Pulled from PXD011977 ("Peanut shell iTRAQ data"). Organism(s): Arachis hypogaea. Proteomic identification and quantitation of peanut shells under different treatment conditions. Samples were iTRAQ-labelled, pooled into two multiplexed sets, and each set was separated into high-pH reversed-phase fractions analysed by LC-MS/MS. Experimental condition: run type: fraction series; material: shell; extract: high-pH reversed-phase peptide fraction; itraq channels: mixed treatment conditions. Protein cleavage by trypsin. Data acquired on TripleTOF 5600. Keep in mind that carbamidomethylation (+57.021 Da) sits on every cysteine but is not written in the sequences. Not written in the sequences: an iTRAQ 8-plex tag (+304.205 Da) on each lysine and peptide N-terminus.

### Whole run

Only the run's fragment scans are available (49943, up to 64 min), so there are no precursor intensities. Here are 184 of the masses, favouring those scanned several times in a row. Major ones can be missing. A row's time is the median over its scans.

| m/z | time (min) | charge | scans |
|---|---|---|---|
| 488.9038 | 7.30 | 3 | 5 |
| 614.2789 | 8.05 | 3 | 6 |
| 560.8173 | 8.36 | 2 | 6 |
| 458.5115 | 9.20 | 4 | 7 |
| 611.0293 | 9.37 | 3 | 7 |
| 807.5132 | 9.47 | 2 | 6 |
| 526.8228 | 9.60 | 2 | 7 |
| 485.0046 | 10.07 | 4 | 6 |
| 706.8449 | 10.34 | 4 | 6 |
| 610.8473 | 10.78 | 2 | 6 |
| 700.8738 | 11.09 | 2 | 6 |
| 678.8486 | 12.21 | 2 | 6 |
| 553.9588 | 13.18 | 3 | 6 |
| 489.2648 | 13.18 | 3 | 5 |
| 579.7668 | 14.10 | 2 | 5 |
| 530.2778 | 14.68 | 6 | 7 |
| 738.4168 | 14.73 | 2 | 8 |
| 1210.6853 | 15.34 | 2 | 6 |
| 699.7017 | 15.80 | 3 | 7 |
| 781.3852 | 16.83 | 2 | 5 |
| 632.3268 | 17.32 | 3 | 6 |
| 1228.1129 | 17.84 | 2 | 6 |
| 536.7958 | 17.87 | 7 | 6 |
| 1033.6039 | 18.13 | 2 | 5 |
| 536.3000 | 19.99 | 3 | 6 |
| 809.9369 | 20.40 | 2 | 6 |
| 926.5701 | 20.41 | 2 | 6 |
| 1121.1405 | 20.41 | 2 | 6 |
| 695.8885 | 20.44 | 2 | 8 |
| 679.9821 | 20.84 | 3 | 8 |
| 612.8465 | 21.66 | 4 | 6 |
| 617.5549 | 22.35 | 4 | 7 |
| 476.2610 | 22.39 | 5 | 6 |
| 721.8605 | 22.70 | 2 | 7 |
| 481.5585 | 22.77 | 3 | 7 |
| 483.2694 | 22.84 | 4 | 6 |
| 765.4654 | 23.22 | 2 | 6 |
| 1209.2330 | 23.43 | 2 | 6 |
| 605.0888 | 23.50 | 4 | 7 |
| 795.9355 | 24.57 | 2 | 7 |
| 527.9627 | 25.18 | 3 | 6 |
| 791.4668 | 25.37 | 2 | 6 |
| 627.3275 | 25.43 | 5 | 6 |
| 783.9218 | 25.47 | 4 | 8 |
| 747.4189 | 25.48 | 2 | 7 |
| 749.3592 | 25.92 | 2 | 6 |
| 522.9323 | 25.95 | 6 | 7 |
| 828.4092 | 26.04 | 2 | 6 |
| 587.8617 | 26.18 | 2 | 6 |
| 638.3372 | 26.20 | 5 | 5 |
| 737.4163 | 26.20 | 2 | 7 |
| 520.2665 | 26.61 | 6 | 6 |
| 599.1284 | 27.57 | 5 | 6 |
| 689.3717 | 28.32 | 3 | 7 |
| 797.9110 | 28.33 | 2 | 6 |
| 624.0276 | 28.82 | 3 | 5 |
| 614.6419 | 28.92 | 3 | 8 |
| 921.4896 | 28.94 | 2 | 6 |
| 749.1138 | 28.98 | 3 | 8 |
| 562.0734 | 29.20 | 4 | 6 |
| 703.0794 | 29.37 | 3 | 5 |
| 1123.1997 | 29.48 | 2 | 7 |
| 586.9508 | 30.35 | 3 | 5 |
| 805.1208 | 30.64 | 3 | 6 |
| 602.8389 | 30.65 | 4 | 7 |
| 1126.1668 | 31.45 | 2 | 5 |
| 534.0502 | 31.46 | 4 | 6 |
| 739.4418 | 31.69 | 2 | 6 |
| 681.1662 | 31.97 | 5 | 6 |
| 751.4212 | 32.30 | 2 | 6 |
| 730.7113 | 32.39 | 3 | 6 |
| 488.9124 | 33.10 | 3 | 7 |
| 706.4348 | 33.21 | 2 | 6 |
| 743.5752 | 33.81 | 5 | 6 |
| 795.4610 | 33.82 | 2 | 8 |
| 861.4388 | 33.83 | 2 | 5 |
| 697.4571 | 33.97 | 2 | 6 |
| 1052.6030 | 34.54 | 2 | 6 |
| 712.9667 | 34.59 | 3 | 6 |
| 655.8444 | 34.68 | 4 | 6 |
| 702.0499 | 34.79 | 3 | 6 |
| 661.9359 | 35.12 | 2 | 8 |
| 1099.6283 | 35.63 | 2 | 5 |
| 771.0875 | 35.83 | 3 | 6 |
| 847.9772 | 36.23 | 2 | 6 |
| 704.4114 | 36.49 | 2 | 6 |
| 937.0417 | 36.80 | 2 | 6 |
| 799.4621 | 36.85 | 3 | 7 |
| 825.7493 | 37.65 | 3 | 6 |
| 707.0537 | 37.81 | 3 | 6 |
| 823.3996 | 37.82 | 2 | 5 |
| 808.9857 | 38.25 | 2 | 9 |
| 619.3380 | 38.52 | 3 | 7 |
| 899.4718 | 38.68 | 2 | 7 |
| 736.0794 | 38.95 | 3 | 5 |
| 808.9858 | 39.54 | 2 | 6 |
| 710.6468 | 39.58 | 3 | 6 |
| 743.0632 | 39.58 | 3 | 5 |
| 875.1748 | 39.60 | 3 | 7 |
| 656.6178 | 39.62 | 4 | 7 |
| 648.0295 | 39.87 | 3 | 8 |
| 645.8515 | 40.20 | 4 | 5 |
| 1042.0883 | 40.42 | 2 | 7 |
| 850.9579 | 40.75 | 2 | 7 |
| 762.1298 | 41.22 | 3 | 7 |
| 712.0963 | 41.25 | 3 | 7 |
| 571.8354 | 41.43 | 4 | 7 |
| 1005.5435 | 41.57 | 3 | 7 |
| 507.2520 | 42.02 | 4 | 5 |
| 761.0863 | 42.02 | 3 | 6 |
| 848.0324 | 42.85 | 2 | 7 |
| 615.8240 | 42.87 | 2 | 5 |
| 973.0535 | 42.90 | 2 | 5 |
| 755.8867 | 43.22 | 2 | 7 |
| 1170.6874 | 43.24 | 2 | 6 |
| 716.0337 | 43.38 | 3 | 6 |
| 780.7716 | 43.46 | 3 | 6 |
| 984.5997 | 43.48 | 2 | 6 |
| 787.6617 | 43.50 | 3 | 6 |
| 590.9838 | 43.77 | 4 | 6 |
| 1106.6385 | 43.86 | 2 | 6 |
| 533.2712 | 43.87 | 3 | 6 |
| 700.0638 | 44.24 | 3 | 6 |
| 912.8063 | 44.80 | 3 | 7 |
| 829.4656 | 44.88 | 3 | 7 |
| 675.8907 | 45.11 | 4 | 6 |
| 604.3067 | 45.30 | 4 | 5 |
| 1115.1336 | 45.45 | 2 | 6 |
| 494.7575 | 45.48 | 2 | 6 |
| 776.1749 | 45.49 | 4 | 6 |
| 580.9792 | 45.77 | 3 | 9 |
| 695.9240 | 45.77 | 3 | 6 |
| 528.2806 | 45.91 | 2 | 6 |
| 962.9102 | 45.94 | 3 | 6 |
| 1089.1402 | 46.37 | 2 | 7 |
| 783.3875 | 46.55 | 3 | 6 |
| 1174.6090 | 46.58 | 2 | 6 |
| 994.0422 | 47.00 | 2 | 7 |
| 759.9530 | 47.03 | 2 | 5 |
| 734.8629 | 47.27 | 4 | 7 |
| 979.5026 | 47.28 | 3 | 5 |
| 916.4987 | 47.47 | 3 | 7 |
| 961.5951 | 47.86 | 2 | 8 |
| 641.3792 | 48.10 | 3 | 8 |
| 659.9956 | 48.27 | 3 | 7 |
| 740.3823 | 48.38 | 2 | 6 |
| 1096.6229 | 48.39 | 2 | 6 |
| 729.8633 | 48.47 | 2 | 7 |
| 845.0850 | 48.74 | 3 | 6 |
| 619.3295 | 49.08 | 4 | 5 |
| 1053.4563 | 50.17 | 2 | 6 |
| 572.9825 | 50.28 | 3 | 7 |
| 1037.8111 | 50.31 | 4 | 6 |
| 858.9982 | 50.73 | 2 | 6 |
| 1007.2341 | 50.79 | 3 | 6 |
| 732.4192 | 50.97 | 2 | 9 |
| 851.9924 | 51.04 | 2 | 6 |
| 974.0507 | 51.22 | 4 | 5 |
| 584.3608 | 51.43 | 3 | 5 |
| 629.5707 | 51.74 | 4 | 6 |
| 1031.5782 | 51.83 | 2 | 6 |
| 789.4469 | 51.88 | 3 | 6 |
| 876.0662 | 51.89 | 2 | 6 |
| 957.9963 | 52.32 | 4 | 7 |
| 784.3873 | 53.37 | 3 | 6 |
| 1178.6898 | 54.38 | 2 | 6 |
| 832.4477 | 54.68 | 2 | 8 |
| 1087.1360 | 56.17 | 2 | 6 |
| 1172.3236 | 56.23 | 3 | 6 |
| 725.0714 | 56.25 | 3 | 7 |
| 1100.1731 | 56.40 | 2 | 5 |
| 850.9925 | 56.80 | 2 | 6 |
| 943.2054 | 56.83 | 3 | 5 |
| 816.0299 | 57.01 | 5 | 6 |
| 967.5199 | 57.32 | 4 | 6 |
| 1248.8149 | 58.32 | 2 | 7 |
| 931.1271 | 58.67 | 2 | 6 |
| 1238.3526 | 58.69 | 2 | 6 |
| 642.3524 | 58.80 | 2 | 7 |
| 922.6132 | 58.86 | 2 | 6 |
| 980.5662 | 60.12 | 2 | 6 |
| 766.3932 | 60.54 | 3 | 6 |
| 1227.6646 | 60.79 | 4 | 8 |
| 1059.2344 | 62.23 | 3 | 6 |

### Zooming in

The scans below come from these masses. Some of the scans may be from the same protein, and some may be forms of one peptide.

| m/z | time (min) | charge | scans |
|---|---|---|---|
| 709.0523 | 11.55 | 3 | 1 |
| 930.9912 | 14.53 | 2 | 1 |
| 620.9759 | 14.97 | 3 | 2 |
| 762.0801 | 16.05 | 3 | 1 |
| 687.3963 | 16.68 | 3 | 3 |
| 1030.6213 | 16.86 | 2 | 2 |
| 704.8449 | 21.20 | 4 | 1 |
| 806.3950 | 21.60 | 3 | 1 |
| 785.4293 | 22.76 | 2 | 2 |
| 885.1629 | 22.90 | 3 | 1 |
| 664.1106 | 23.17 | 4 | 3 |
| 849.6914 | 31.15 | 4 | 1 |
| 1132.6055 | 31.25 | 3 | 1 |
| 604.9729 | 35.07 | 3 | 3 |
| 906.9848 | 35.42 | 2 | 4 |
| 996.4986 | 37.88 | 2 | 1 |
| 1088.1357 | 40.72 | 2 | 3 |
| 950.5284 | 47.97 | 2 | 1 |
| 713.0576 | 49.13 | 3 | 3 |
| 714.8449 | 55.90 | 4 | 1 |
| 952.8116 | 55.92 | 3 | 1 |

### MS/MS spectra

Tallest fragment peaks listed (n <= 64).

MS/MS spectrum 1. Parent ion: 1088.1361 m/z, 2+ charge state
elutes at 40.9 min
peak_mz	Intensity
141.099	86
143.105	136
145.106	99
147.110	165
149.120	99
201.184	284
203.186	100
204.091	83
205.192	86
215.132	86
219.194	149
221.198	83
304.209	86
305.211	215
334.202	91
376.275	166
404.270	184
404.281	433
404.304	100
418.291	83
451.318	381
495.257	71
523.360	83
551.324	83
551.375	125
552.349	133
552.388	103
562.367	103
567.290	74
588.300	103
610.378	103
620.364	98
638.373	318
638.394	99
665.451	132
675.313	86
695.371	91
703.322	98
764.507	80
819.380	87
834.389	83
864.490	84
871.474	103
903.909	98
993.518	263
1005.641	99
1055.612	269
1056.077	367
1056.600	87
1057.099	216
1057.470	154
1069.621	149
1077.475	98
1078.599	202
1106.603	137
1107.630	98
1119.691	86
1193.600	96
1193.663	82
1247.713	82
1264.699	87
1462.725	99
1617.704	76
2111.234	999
Peak labels:
- y1, 451.318
- y3, 665.451
- y7, 1069.621
- b1, 404.281
- b6, 993.518
- b7, 1106.603
- b3-H2O, 620.364
- cleaved tag, 305.211
Candidate: VFSPEEISAM(+15.99)VLTK
ID confidence: 0.99
Protein: Luminal-binding protein (Ahy_B03g064609, A0A444ZZY1)

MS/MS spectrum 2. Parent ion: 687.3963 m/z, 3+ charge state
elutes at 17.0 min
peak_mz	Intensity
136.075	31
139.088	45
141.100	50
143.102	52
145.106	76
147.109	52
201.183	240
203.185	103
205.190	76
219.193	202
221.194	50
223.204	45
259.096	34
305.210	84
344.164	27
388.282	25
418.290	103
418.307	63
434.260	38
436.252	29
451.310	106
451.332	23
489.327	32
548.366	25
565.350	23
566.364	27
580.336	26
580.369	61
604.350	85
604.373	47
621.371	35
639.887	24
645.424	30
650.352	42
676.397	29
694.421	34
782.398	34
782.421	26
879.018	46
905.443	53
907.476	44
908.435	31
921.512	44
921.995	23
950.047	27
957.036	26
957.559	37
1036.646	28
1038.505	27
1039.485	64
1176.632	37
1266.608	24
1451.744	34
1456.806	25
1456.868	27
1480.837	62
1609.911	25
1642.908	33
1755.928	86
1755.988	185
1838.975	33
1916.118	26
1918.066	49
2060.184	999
Peak labels:
- y1, 451.310
- y2, 580.369
- y4, 782.421
- y7, 1456.868
- y9, 1642.908
- b1, 418.290
- b2, 489.327
- b3, 604.350
- b4, 1036.646
- b6^2+, 639.887
- b8, 1480.837
- b9, 1609.911
- b5-H2O^2+, 566.364
- precursor, 2060.184
- cleaved tag, 305.210
Candidate: LADKLESDEK
ID confidence: 0.99
Protein: Luminal-binding protein (Ahy_B03g064609, A0A444ZZY1)

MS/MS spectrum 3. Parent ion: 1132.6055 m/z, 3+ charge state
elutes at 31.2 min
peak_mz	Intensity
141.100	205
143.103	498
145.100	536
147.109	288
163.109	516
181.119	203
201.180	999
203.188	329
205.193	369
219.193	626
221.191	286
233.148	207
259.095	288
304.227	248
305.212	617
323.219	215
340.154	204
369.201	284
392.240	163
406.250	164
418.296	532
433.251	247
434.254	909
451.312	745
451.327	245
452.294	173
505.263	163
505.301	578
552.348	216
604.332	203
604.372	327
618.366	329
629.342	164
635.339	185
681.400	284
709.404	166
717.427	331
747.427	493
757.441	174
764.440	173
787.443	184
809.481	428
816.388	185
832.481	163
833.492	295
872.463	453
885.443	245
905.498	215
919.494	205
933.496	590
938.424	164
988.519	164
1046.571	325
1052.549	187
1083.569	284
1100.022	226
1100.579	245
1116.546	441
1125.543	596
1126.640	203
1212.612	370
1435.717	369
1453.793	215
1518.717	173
Peak labels:
- y1, 451.312
- y3, 709.404
- y4, 872.463
- y6, 1116.546
- b1, 434.254
- b2, 505.301
- b3, 618.366
- b4, 747.427
- b5, 933.496
- b6, 1046.571
- b10, 1518.717
- a5, 905.498
- cleaved tag, 305.212
Candidate: EALEWLDDNQTVEKEDYEEK
ID confidence: 0.99
Protein: Luminal-binding protein (Ahy_B03g064609, A0A444ZZY1)

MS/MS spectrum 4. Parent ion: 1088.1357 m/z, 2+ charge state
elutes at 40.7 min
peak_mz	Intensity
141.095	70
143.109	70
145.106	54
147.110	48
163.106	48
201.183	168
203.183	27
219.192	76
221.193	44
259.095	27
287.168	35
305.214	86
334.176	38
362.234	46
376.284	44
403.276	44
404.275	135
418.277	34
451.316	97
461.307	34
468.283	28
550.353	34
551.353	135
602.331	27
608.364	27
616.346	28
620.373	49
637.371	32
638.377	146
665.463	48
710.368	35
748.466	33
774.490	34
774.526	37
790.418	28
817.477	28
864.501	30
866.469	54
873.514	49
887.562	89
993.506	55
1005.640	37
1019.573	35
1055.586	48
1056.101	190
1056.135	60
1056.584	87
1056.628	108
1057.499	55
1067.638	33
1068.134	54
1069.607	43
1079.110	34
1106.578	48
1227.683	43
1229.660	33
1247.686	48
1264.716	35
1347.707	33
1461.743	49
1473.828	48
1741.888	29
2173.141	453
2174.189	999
The same precursor as scan 1 and at about the same time. Shared peaks include that scan's b1, b6, b7, y1, y3 and y7.
Peak labels:
- y1, 451.316
- y3, 665.463
- y7, 1069.607
- b1, 404.275
- b2, 551.353
- b3, 638.377
- b6, 993.506
- b7, 1106.578
- y11-CH4SO, 1473.828
- b3-H2O, 620.373
- b10-CH4SO, 1347.707
- a1, 376.284
- precursor-CH4SO^2+, 1056.101
- precursor-H2O^2+, 1079.110
Candidate: VFSPEEISAM(+15.99)VLTK
ID confidence: 0.99
Protein: Luminal-binding protein (Ahy_B03g064609, A0A444ZZY1)

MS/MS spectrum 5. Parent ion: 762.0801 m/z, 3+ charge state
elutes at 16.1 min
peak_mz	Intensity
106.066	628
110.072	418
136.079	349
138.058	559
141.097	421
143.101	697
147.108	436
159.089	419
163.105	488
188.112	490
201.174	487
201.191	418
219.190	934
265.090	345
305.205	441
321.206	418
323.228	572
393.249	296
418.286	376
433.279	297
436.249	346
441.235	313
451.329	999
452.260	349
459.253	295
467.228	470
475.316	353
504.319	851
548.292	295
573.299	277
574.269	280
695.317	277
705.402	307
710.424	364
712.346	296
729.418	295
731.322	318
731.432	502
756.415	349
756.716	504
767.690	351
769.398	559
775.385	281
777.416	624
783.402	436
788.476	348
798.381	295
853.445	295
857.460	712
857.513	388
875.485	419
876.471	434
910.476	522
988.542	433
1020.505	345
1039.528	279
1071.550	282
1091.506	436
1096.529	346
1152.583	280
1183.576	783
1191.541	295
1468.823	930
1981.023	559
Peak labels:
- y5, 853.445
- y6, 910.476
- y7, 1039.528
- y8, 1096.529
- y9, 1183.576
- y13^2+, 777.416
- b2, 433.279
- b5, 731.432
- b7, 875.485
- precursor-NH3^3+, 756.415
Candidate: GAAVQGSILSGEGGDETK
ID confidence: 0.80
Other contenders: another sequence or form - 0.20
Protein: Luminal-binding protein (Ahy_B03g064609, A0A444ZZY1), if the peptide is right

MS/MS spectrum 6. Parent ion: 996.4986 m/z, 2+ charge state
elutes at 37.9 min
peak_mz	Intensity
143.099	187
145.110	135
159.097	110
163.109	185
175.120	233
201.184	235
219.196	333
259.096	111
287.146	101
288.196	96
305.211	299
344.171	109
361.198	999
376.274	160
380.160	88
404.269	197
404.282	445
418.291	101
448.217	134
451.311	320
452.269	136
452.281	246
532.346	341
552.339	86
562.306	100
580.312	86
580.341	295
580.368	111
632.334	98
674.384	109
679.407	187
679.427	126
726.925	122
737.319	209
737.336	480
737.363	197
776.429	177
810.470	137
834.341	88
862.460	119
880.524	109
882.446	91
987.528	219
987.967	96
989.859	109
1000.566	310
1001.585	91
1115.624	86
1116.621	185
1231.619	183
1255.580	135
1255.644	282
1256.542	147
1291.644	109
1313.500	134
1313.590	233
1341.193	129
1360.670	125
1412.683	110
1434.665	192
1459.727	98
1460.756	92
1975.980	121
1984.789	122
Peak labels:
- y1, 175.120
- y2, 361.198
- y6, 737.336
- y11, 1256.542
- b1, 452.281
- b2, 580.341
- b3, 679.407
- b9, 1255.644
- b11, 1459.727
- y2-NH3, 344.171
- y7-H2O, 834.341
- b5-NH3, 776.429
- b6-H2O, 862.460
- a2, 552.339
- precursor-NH3^2+, 987.967
- cleaved tag, 305.211
Candidate: FQVGGSPYDGFGDWR
ID confidence: 0.99
Protein: PUM-HD domain-containing protein (Ahy_B09g098920, A0A444XTA4)

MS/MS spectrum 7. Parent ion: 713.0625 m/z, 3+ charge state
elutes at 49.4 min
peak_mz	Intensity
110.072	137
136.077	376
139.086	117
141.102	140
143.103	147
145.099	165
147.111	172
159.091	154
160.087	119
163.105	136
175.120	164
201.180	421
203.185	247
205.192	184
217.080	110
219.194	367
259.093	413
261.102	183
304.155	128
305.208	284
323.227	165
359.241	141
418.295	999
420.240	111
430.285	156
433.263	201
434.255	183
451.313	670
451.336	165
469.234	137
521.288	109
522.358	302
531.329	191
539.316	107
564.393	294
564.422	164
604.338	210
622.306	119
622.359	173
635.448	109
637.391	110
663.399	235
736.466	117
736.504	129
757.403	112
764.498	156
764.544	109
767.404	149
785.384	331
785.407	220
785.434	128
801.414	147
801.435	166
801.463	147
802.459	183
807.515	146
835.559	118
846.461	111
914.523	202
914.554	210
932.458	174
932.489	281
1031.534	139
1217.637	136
Peak labels:
- y1, 451.313
- y2, 522.358
- y3, 635.448
- y5, 807.515
- b1, 434.255
- b2, 521.288
- b4, 785.407
- b5, 932.458
- b6, 1031.534
- a4, 757.403
- immonium Y, 136.077
Candidate: ESTYFVDAIATIAK
ID confidence: 0.99
Protein: Methyltransferase (Ahy_Scaffold1g107339, A0A444WVK0)

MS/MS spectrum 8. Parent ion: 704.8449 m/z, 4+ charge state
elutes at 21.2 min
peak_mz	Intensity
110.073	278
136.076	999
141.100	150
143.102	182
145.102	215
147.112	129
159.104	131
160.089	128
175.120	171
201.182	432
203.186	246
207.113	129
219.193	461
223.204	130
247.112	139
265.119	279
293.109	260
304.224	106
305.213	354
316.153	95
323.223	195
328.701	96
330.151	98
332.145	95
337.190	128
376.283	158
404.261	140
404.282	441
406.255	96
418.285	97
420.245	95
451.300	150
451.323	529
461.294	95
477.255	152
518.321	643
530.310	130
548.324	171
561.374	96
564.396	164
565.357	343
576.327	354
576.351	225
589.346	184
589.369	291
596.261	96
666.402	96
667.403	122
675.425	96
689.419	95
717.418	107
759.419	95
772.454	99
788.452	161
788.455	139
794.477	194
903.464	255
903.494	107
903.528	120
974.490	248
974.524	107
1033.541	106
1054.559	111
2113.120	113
Peak labels:
- y1, 451.323
- y2, 565.357
- y3, 666.402
- y4, 794.477
- b1, 404.282
- b2, 518.321
- b3, 589.369
- b4, 717.418
- b5, 788.455
- b6, 903.494
- b7, 974.524
- y2-NH3, 548.324
- y6-H2O, 1054.559
- a1, 376.283
- a3, 561.374
- int. SVE, 316.153
- immonium Y, 136.076
- cleaved tag, 305.213
Candidate: VNAQADAYEYSVEYDQTNK
ID confidence: 0.99
Protein: MPN domain-containing protein (Ahy_A08g040750, A0A445C072)

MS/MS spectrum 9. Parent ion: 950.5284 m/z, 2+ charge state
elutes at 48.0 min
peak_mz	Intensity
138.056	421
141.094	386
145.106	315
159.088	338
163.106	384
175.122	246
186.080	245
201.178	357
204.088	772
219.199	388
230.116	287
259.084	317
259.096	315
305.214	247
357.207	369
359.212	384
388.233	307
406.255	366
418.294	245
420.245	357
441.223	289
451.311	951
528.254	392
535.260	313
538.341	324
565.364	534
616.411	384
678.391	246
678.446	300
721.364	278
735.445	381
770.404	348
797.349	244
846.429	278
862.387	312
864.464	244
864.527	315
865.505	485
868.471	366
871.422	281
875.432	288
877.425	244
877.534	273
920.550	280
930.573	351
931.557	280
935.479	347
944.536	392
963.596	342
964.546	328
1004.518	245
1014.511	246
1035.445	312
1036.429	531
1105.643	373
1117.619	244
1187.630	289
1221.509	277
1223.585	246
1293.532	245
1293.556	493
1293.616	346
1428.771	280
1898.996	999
Peak labels: -
Candidate: unknown

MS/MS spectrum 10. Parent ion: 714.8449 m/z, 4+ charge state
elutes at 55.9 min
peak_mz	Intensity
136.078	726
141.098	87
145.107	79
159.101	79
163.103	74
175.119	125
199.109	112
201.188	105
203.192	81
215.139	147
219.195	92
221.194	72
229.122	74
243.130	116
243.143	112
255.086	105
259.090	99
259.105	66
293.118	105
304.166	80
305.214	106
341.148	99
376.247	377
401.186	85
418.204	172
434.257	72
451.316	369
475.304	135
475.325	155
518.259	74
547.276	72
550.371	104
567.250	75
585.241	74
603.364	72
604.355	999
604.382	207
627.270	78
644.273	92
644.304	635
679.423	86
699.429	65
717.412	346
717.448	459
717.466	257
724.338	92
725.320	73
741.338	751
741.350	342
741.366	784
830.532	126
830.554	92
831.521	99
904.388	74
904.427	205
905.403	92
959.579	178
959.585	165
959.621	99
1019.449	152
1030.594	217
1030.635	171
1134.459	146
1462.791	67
Peak labels:
- y1, 175.119
- y2, 304.166
- y3, 418.204
- y5, 644.304
- y6, 741.350
- y7, 904.427
- y8, 1019.449
- y9, 1134.459
- b1, 376.247
- b2, 475.325
- b3, 604.355
- b4, 717.448
- b5, 830.532
- b6, 959.579
- b7, 1030.594
- y3-NH3, 401.186
- y5-NH3, 627.270
- y6-NH3, 724.338
- b4-H2O, 699.429
- b11-H2O, 1462.791
- int. TL, 215.139
- int. PEN, 341.148
- immonium Y, 136.078
- cleaved tag, 305.214
Candidate: AVEILEAYEGTLEDDYPPENER
ID confidence: 0.99
Protein: N-alpha-acetyltransferase (Ahy_B09g094773, A0A444XCT0)

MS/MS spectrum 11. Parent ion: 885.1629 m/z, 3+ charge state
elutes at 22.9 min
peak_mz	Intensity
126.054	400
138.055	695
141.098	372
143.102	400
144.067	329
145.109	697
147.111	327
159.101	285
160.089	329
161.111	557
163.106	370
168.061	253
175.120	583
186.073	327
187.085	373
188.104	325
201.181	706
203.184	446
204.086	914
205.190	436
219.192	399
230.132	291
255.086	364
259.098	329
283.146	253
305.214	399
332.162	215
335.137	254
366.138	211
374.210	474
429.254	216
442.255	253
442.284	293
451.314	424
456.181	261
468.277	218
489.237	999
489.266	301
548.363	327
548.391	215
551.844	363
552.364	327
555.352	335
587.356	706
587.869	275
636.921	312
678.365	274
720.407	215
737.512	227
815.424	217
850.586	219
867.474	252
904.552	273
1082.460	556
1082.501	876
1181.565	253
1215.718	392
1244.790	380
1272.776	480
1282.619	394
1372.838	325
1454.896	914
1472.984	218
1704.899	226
Peak labels:
- y1, 175.120
- y3, 374.210
- y4, 489.237
- y9, 1082.501
- y10, 1181.565
- y11, 1282.619
- b1, 737.512
- b2, 850.586
- b4^2+, 551.844
- b5^2+, 587.356
- b6, 1272.776
- b8-H2O, 1454.896
- a6, 1244.790
- int. PAY, 332.162
- cleaved tag, 305.214
Candidate: KIHDAVVTVPAYFN(+0.98)DAQR
ID confidence: 0.98
Protein: Luminal-binding protein (Ahy_B03g064609, A0A444ZZY1)

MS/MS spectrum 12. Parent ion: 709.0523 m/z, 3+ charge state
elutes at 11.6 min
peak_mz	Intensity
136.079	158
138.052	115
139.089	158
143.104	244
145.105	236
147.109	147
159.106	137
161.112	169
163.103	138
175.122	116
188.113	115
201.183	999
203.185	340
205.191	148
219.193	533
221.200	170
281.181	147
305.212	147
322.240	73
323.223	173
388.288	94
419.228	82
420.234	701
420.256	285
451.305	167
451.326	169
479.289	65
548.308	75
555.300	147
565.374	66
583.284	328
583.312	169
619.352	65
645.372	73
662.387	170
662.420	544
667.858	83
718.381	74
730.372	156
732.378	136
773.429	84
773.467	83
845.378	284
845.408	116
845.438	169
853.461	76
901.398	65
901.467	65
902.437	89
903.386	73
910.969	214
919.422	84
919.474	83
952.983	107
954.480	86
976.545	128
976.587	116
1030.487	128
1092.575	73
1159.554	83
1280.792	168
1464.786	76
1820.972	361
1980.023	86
Peak labels:
- y1, 451.326
- y2, 565.374
- y3, 662.420
- y6, 1280.792
- y9^2+, 853.461
- b1, 420.234
- b2, 583.312
- b3, 730.372
- b4, 845.408
- b5, 902.437
- b6^2+, 667.858
- b7^2+, 732.378
- y4-H2O, 773.467
- a2, 555.300
- immonium Y, 136.079
Candidate: DYFDGKEPNK
ID confidence: 0.99
Protein: Luminal-binding protein (Ahy_B03g064609, A0A444ZZY1)

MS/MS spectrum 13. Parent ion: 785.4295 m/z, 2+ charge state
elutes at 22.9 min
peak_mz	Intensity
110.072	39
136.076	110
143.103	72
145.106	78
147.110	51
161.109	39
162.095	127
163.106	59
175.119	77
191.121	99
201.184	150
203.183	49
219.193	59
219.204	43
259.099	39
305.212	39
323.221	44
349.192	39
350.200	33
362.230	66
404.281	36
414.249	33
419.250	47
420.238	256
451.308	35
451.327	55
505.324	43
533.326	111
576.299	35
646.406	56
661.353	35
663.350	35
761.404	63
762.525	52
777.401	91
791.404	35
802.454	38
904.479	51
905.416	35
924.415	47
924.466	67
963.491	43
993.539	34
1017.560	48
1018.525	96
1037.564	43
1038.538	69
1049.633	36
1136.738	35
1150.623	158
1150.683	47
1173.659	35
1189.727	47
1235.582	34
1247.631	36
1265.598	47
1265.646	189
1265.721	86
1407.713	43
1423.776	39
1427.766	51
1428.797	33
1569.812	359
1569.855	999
Peak labels:
- y1, 175.119
- y5, 576.299
- y6, 663.350
- y8, 924.466
- y10, 1150.623
- b1, 420.238
- b2, 533.326
- b3, 646.406
- a2, 505.324
- precursor, 1569.855
- cleaved tag, 305.212
Candidate: DILFNSVQSSR
ID confidence: 0.99
Protein: MPN domain-containing protein (Ahy_A08g040750, A0A445C072)

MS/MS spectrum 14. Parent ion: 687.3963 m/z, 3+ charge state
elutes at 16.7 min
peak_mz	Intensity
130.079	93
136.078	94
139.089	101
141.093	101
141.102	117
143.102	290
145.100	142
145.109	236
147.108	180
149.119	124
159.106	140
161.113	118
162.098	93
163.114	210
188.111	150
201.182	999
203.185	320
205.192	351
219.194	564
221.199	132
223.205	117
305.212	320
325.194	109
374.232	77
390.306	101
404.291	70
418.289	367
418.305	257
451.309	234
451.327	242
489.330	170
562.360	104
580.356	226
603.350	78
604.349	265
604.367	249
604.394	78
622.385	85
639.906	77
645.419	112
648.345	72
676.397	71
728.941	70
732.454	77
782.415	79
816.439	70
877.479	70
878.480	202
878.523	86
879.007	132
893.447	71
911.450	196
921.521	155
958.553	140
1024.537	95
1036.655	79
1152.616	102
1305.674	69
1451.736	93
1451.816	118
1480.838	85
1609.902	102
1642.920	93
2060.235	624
The same precursor as scan 2 and at about the same time. Recurring here: that scan's b2, b4, b8, b9, y1, y2, y4 and y9.
Peak labels:
- y1, 451.309
- y2, 580.356
- y4, 782.415
- y5, 911.450
- y6, 1024.537
- y7^2+, 728.941
- y9, 1642.920
- b1, 418.289
- b2, 489.330
- b3, 604.367
- b4, 1036.655
- b6^2+, 639.906
- b8, 1480.838
- b9, 1609.902
- y2-H2O, 562.360
- y5-H2O, 893.447
- a1, 390.306
- cleaved tag, 305.212
Candidate: LADKLESDEK
ID confidence: 0.99
Protein: Luminal-binding protein (Ahy_B03g064609, A0A444ZZY1)

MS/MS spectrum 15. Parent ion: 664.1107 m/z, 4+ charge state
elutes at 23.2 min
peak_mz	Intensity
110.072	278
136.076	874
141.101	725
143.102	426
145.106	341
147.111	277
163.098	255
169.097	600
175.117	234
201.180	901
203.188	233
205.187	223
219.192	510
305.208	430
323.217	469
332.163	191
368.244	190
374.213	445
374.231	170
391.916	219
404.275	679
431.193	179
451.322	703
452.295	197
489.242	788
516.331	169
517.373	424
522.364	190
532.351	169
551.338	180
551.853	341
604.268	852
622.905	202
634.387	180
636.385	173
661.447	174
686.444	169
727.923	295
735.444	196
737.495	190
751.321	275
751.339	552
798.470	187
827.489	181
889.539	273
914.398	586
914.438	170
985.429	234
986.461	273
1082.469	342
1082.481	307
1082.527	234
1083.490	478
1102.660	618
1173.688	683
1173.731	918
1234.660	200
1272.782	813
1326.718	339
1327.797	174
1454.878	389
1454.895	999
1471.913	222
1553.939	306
Same neutral mass as scan 11, in a different charge state and at about the same time. The peaks in common include that scan's b4^2+, b6, y1, y3, y4 and y9.
Peak labels:
- y1, 175.117
- y3, 374.213
- y4, 489.242
- y5, 604.268
- y6, 751.339
- y7, 914.398
- y8, 985.429
- y9, 1082.481
- b4^2+, 551.853
- b5, 1173.731
- b5^3+, 391.916
- b6, 1272.782
- b7^2+, 686.444
- b8-H2O, 1454.895
- b9-H2O, 1553.939
- int. PAY, 332.163
- immonium H, 110.072
- immonium Y, 136.076
Candidate: KIHDAVVTVPAYFN(+0.98)DAQR
ID confidence: 0.99
Protein: Luminal-binding protein (Ahy_B03g064609, A0A444ZZY1)

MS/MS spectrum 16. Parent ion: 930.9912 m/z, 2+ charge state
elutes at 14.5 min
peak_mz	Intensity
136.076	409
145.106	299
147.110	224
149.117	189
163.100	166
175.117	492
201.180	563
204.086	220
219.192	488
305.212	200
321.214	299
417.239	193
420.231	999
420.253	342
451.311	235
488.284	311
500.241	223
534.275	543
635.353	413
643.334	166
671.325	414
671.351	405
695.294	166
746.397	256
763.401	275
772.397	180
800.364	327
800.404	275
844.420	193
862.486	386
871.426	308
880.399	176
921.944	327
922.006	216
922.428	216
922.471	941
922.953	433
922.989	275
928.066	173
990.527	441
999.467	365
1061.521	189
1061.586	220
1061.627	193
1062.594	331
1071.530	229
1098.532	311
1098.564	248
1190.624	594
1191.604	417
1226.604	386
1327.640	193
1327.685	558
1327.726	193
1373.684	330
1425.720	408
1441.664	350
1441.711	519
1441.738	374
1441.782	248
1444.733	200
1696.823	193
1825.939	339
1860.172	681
Peak labels:
- y1, 175.117
- y3, 417.239
- y4, 488.284
- y5, 635.353
- y6, 763.401
- y7, 862.486
- y8, 990.527
- y9, 1061.586
- y10, 1190.624
- y11, 1327.685
- y12, 1441.711
- b2, 534.275
- b3, 671.351
- b5, 871.426
- b6, 999.467
- b6^2+, 500.241
- b7, 1098.532
- b8, 1226.604
- b9, 1373.684
- b10, 1444.733
- y6-NH3, 746.397
- a3, 643.334
- precursor-NH3^2+, 922.471
- cleaved tag, 305.212
Candidate: DNHEAQVQFALER
ID confidence: 0.99
Protein: Methyltransferase (Ahy_Scaffold1g107339, A0A444WVK0)

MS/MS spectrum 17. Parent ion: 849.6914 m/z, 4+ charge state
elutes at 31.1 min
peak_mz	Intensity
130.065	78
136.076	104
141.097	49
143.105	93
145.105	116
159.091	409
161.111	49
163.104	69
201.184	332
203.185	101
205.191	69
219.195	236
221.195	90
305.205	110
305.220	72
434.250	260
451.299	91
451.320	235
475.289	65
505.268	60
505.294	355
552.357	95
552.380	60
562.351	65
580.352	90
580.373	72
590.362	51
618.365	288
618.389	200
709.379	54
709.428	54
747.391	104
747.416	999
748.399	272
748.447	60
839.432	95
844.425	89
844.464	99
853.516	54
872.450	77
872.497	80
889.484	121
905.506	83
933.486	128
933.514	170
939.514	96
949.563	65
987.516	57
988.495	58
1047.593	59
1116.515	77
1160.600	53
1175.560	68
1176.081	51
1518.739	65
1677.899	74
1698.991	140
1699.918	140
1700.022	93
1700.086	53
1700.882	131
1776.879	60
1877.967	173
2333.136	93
Same neutral mass as scan 3, at another charge and at about the same time. Shared peaks include that scan's b1, b2, b3, b4, b5, b10, y1 and y4.
Peak labels:
- y1, 451.320
- y2, 580.352
- y4, 872.450
- y6, 1116.515
- y8, 1677.899
- y8^2+, 839.432
- y10, 1877.967
- y10^2+, 939.514
- y14^2+, 1175.560
- b1, 434.250
- b2, 505.294
- b3, 618.365
- b4, 747.416
- b5, 933.486
- b10, 1518.739
- y2-H2O, 562.351
- y14-NH3, 2333.136
- a3, 590.362
- immonium Y, 136.076
- immonium W, 159.091
Candidate: EALEWLDDNQTVEKEDYEEK
ID confidence: 0.99
Protein: Luminal-binding protein (Ahy_B03g064609, A0A444ZZY1)

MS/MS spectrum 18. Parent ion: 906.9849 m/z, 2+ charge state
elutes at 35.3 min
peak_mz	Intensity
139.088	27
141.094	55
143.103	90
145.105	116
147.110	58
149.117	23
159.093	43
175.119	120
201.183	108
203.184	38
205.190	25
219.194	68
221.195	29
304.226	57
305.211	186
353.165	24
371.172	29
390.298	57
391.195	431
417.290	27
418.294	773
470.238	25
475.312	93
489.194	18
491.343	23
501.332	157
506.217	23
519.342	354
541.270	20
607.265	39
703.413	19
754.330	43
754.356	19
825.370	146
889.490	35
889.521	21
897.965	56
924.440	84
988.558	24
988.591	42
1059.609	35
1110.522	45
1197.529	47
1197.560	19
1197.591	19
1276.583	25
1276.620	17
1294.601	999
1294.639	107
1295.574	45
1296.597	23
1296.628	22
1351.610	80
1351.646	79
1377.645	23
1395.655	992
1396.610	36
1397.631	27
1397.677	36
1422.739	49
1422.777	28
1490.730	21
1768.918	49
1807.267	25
Peak labels:
- y1, 175.119
- y3, 391.195
- y4, 506.217
- y5, 607.265
- y6, 754.330
- y7, 825.370
- y8, 924.440
- y9, 1110.522
- y10, 1197.560
- y11, 1294.601
- y12, 1395.655
- b1, 418.294
- b2, 519.342
- b5, 889.521
- b6, 988.591
- b7, 1059.609
- b10, 1422.739
- y4-NH3, 489.194
- y11-H2O, 1276.583
- y12-H2O, 1377.645
- b2-H2O, 501.332
- a1, 390.298
- a2, 491.343
- precursor-H2O^2+, 897.965
- int. PSW, 371.172
- int. PSWV, 470.238
- immonium W, 159.093
- cleaved tag, 305.211
Candidate: ITPSWVAFTDSER
ID confidence: 0.99
Protein: Luminal-binding protein (Ahy_B03g064609, A0A444ZZY1)

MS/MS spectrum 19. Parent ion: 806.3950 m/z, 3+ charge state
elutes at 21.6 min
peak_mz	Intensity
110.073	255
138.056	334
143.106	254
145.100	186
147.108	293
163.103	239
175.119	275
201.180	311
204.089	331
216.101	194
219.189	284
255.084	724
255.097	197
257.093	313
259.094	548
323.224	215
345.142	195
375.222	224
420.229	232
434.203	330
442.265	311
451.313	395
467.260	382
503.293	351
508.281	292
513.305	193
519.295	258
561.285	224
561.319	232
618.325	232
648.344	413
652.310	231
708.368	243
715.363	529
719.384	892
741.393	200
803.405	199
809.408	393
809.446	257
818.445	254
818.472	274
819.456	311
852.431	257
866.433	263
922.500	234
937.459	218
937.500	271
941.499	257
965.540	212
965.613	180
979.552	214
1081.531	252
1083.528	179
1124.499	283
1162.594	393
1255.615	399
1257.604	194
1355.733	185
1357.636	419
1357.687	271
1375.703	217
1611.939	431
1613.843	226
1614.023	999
Peak labels:
- y1, 175.119
- y6, 708.368
- y7, 809.408
- y9, 937.459
- y11, 1081.531
- y13, 1255.615
- b3, 648.344
- b4, 719.384
- b5, 818.445
- b8, 1162.594
Candidate: DVEAVSQESSGSGATFGESLR
ID confidence: 0.90
Protein: HECT-type E3 ubiquitin transferase (Ahy_A07g033359, A0A445C9A1)

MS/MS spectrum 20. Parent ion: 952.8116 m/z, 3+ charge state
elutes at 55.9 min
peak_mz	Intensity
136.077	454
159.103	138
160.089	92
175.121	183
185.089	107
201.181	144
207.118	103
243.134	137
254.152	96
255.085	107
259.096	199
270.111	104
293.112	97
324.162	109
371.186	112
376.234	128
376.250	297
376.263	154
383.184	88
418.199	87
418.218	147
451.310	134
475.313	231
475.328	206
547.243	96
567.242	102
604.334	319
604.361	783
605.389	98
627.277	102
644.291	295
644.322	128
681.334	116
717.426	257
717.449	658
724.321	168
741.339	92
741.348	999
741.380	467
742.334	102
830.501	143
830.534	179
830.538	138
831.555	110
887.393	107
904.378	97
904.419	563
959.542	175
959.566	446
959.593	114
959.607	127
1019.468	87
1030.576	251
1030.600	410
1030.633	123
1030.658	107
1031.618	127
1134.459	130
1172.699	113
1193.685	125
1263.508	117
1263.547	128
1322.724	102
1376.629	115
The same neutral mass as scan 10, in a different charge state and at about the same time. Recurring here: that scan's b6, b7, y1, y3, y5, y6, y7 and y9.
Peak labels:
- y1, 175.121
- y3, 418.199
- y4, 547.243
- y5, 644.291
- y6, 741.348
- y6^2+, 371.186
- y7, 904.419
- y9, 1134.459
- y10, 1263.508
- b1, 376.250
- b2, 475.313
- b3, 604.361
- b4, 717.449
- b5, 830.534
- b6, 959.566
- b7, 1030.600
- b8, 1193.685
- b9, 1322.724
- y5-NH3, 627.277
- y6-NH3, 724.321
- y7-NH3, 887.393
- int. EI, 243.134
- int. YE, 293.112
- int. PPENE, 567.242
- immonium Y, 136.077
Candidate: AVEILEAYEGTLEDDYPPENER
ID confidence: 0.99
Protein: N-alpha-acetyltransferase (Ahy_B09g094773, A0A444XCT0)

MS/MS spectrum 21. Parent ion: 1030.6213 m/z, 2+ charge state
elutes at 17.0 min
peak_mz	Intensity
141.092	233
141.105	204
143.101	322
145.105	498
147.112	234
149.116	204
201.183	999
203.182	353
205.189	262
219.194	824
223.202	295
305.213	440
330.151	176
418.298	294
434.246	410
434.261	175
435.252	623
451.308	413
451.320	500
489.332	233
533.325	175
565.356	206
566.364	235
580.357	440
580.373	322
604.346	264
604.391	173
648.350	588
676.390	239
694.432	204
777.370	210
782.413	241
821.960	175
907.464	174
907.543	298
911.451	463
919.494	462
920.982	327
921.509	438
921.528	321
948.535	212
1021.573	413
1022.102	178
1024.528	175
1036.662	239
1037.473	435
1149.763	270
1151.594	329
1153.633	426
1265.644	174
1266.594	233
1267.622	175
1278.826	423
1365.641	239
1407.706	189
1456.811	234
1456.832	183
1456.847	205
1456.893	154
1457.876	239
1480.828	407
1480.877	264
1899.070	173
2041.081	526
The same neutral mass as scan 2, at another charge and at about the same time. The peaks in common include scan 2's b1, b2, b4, b8, y1, y2, y4 and y7.
Peak labels:
- y1, 451.320
- y2, 580.357
- y4, 782.413
- y5, 911.451
- y6, 1024.528
- y7, 1456.847
- y9^2+, 821.960
- b1, 418.298
- b2, 489.332
- b4, 1036.662
- b5, 1149.763
- b8, 1480.828
- b5-H2O^2+, 566.364
- precursor-NH3^2+, 1022.102
- cleaved tag, 305.213
Candidate: LADKLESDEK
ID confidence: 0.99
Protein: Luminal-binding protein (Ahy_B03g064609, A0A444ZZY1)

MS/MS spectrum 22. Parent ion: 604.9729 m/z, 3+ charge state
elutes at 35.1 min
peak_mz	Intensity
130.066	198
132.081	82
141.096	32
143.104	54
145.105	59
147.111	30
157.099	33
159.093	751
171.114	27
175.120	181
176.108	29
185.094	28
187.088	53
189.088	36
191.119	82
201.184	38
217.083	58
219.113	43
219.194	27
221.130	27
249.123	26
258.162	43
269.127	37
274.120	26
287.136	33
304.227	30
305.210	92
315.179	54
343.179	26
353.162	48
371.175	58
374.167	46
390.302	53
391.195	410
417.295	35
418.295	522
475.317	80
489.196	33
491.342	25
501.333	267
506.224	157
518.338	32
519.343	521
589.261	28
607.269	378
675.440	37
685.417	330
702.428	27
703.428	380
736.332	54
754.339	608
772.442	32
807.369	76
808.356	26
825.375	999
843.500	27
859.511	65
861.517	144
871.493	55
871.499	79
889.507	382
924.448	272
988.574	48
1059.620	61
Same neutral mass as scan 18, in a different charge state and at about the same time. The peaks in common include scan 18's b7, y1, y3, y4, y5, y6, y7 and y8.
Peak labels:
- y1, 175.120
- y3, 391.195
- y4, 506.224
- y5, 607.269
- y6, 754.339
- y7, 825.375
- y8, 924.448
- b1, 418.295
- b2, 519.343
- b4, 703.428
- b5, 889.507
- b6, 988.574
- b7, 1059.620
- y2-NH3, 287.136
- y3-NH3, 374.167
- y4-NH3, 489.196
- y5-H2O, 589.261
- y6-H2O, 736.332
- y7-H2O, 807.369
- y7-NH3, 808.356
- b2-H2O, 501.333
- b4-H2O, 685.417
- b5-H2O, 871.499
- a1, 390.302
- a2, 491.342
- a4, 675.440
- a5, 861.517
- int. PS-CO, 157.099
- int. VA, 171.114
- int. PS, 185.094
- int. TD-CO, 189.088
- int. AF-CO, 191.119
- int. TD, 217.083
- int. AF, 219.113
- int. FT-CO, 221.130
- int. FT, 249.123
- int. SW, 274.120
- immonium W, 159.093
Candidate: ITPSWVAFTDSER
ID confidence: 0.99
Protein: Luminal-binding protein (Ahy_B03g064609, A0A444ZZY1)

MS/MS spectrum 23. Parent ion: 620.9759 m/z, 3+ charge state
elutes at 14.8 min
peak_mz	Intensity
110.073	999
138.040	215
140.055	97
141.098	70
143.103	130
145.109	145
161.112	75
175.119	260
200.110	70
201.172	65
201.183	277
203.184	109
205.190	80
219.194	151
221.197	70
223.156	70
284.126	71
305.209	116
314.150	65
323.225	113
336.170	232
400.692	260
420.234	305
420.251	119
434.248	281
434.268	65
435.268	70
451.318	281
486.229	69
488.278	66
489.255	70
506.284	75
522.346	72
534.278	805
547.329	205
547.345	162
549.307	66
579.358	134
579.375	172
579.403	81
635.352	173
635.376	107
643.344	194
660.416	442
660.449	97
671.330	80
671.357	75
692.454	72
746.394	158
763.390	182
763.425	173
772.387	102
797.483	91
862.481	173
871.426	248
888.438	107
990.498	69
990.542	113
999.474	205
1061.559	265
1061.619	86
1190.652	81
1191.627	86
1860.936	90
Same neutral mass as scan 16, in a different charge state and at about the same time. Shared peaks include that scan's b5, b6, y1, y4, y5, y6, y7 and y8.
Peak labels:
- y1, 175.119
- y4, 488.278
- y5, 635.352
- y6, 763.390
- y7, 862.481
- y8, 990.542
- y9, 1061.559
- b1, 420.234
- b2, 534.278
- b3, 671.330
- b3^2+, 336.170
- b4^2+, 400.692
- b5, 871.426
- b6, 999.474
- y6-NH3, 746.394
- a2, 506.284
- a3, 643.344
- precursor, 1860.936
- immonium H, 110.073
- cleaved tag, 305.209
Candidate: DNHEAQVQFALER
ID confidence: 0.99
Protein: Methyltransferase (Ahy_Scaffold1g107339, A0A444WVK0)

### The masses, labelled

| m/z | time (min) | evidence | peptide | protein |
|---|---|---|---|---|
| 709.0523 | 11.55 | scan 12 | DYFDGKEPNK | Luminal-binding protein (A0A444ZZY1) |
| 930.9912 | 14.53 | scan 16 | DNHEAQVQFALER | Methyltransferase (A0A444WVK0) |
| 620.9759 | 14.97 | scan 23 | DNHEAQVQFALER | Methyltransferase (A0A444WVK0) |
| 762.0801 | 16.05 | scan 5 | GAAVQGSILSGEGGDETK (uncertain) | Luminal-binding protein (A0A444ZZY1), if the peptide is right |
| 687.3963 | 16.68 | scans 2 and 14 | LADKLESDEK | Luminal-binding protein (A0A444ZZY1) |
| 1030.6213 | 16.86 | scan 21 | LADKLESDEK | Luminal-binding protein (A0A444ZZY1) |
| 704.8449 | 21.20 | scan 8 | VNAQADAYEYSVEYDQTNK | MPN domain-containing protein (A0A445C072) |
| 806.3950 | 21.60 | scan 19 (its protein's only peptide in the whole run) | DVEAVSQESSGSGATFGESLR | HECT-type E3 ubiquitin transferase (A0A445C9A1) (rests on one peptide) |
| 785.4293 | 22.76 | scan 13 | DILFNSVQSSR | MPN domain-containing protein (A0A445C072) |
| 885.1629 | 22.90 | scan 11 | KIHDAVVTVPAYFN(+0.98)DAQR | Luminal-binding protein (A0A444ZZY1) |
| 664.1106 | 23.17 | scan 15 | KIHDAVVTVPAYFN(+0.98)DAQR | Luminal-binding protein (A0A444ZZY1) |
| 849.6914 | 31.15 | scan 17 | EALEWLDDNQTVEKEDYEEK | Luminal-binding protein (A0A444ZZY1) |
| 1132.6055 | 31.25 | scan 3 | EALEWLDDNQTVEKEDYEEK | Luminal-binding protein (A0A444ZZY1) |
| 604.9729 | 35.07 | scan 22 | ITPSWVAFTDSER | Luminal-binding protein (A0A444ZZY1) |
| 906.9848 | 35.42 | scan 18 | ITPSWVAFTDSER | Luminal-binding protein (A0A444ZZY1) |
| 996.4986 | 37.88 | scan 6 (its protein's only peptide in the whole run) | FQVGGSPYDGFGDWR | PUM-HD domain-containing protein (A0A444XTA4) (rests on one peptide) |
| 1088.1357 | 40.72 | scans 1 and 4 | VFSPEEISAM(+15.99)VLTK | Luminal-binding protein (A0A444ZZY1) |
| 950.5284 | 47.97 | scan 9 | no label | - |
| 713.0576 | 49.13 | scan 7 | ESTYFVDAIATIAK | Methyltransferase (A0A444WVK0) |
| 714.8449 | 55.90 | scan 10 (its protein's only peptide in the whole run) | AVEILEAYEGTLEDDYPPENER | N-alpha-acetyltransferase (A0A444XCT0) (rests on one peptide) |
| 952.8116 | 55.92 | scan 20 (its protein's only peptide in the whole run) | AVEILEAYEGTLEDDYPPENER | N-alpha-acetyltransferase (A0A444XCT0) (rests on one peptide) |

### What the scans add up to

- Scans 1, 2, 3, 4, 11, 12, 14, 15, 17, 18, 21 and 22: 6 peptides of Luminal-binding protein (Ahy_B03g064609, A0A444ZZY1). These scans cover residues 68-80, 145-158, 170-187, 383-392, 590-599 and 608-627 of its 668 residues. Scan 5 may belong here too.
- Scans 7, 16 and 23: 2 peptides of Methyltransferase (Ahy_Scaffold1g107339, A0A444WVK0). These scans cover residues 225-237 and 548-561 of its 595 residues.
- Scans 8 and 13: 2 peptides of MPN domain-containing protein (Ahy_A08g040750, A0A445C072). These scans cover residues 120-138 and 349-359 of its 373 residues.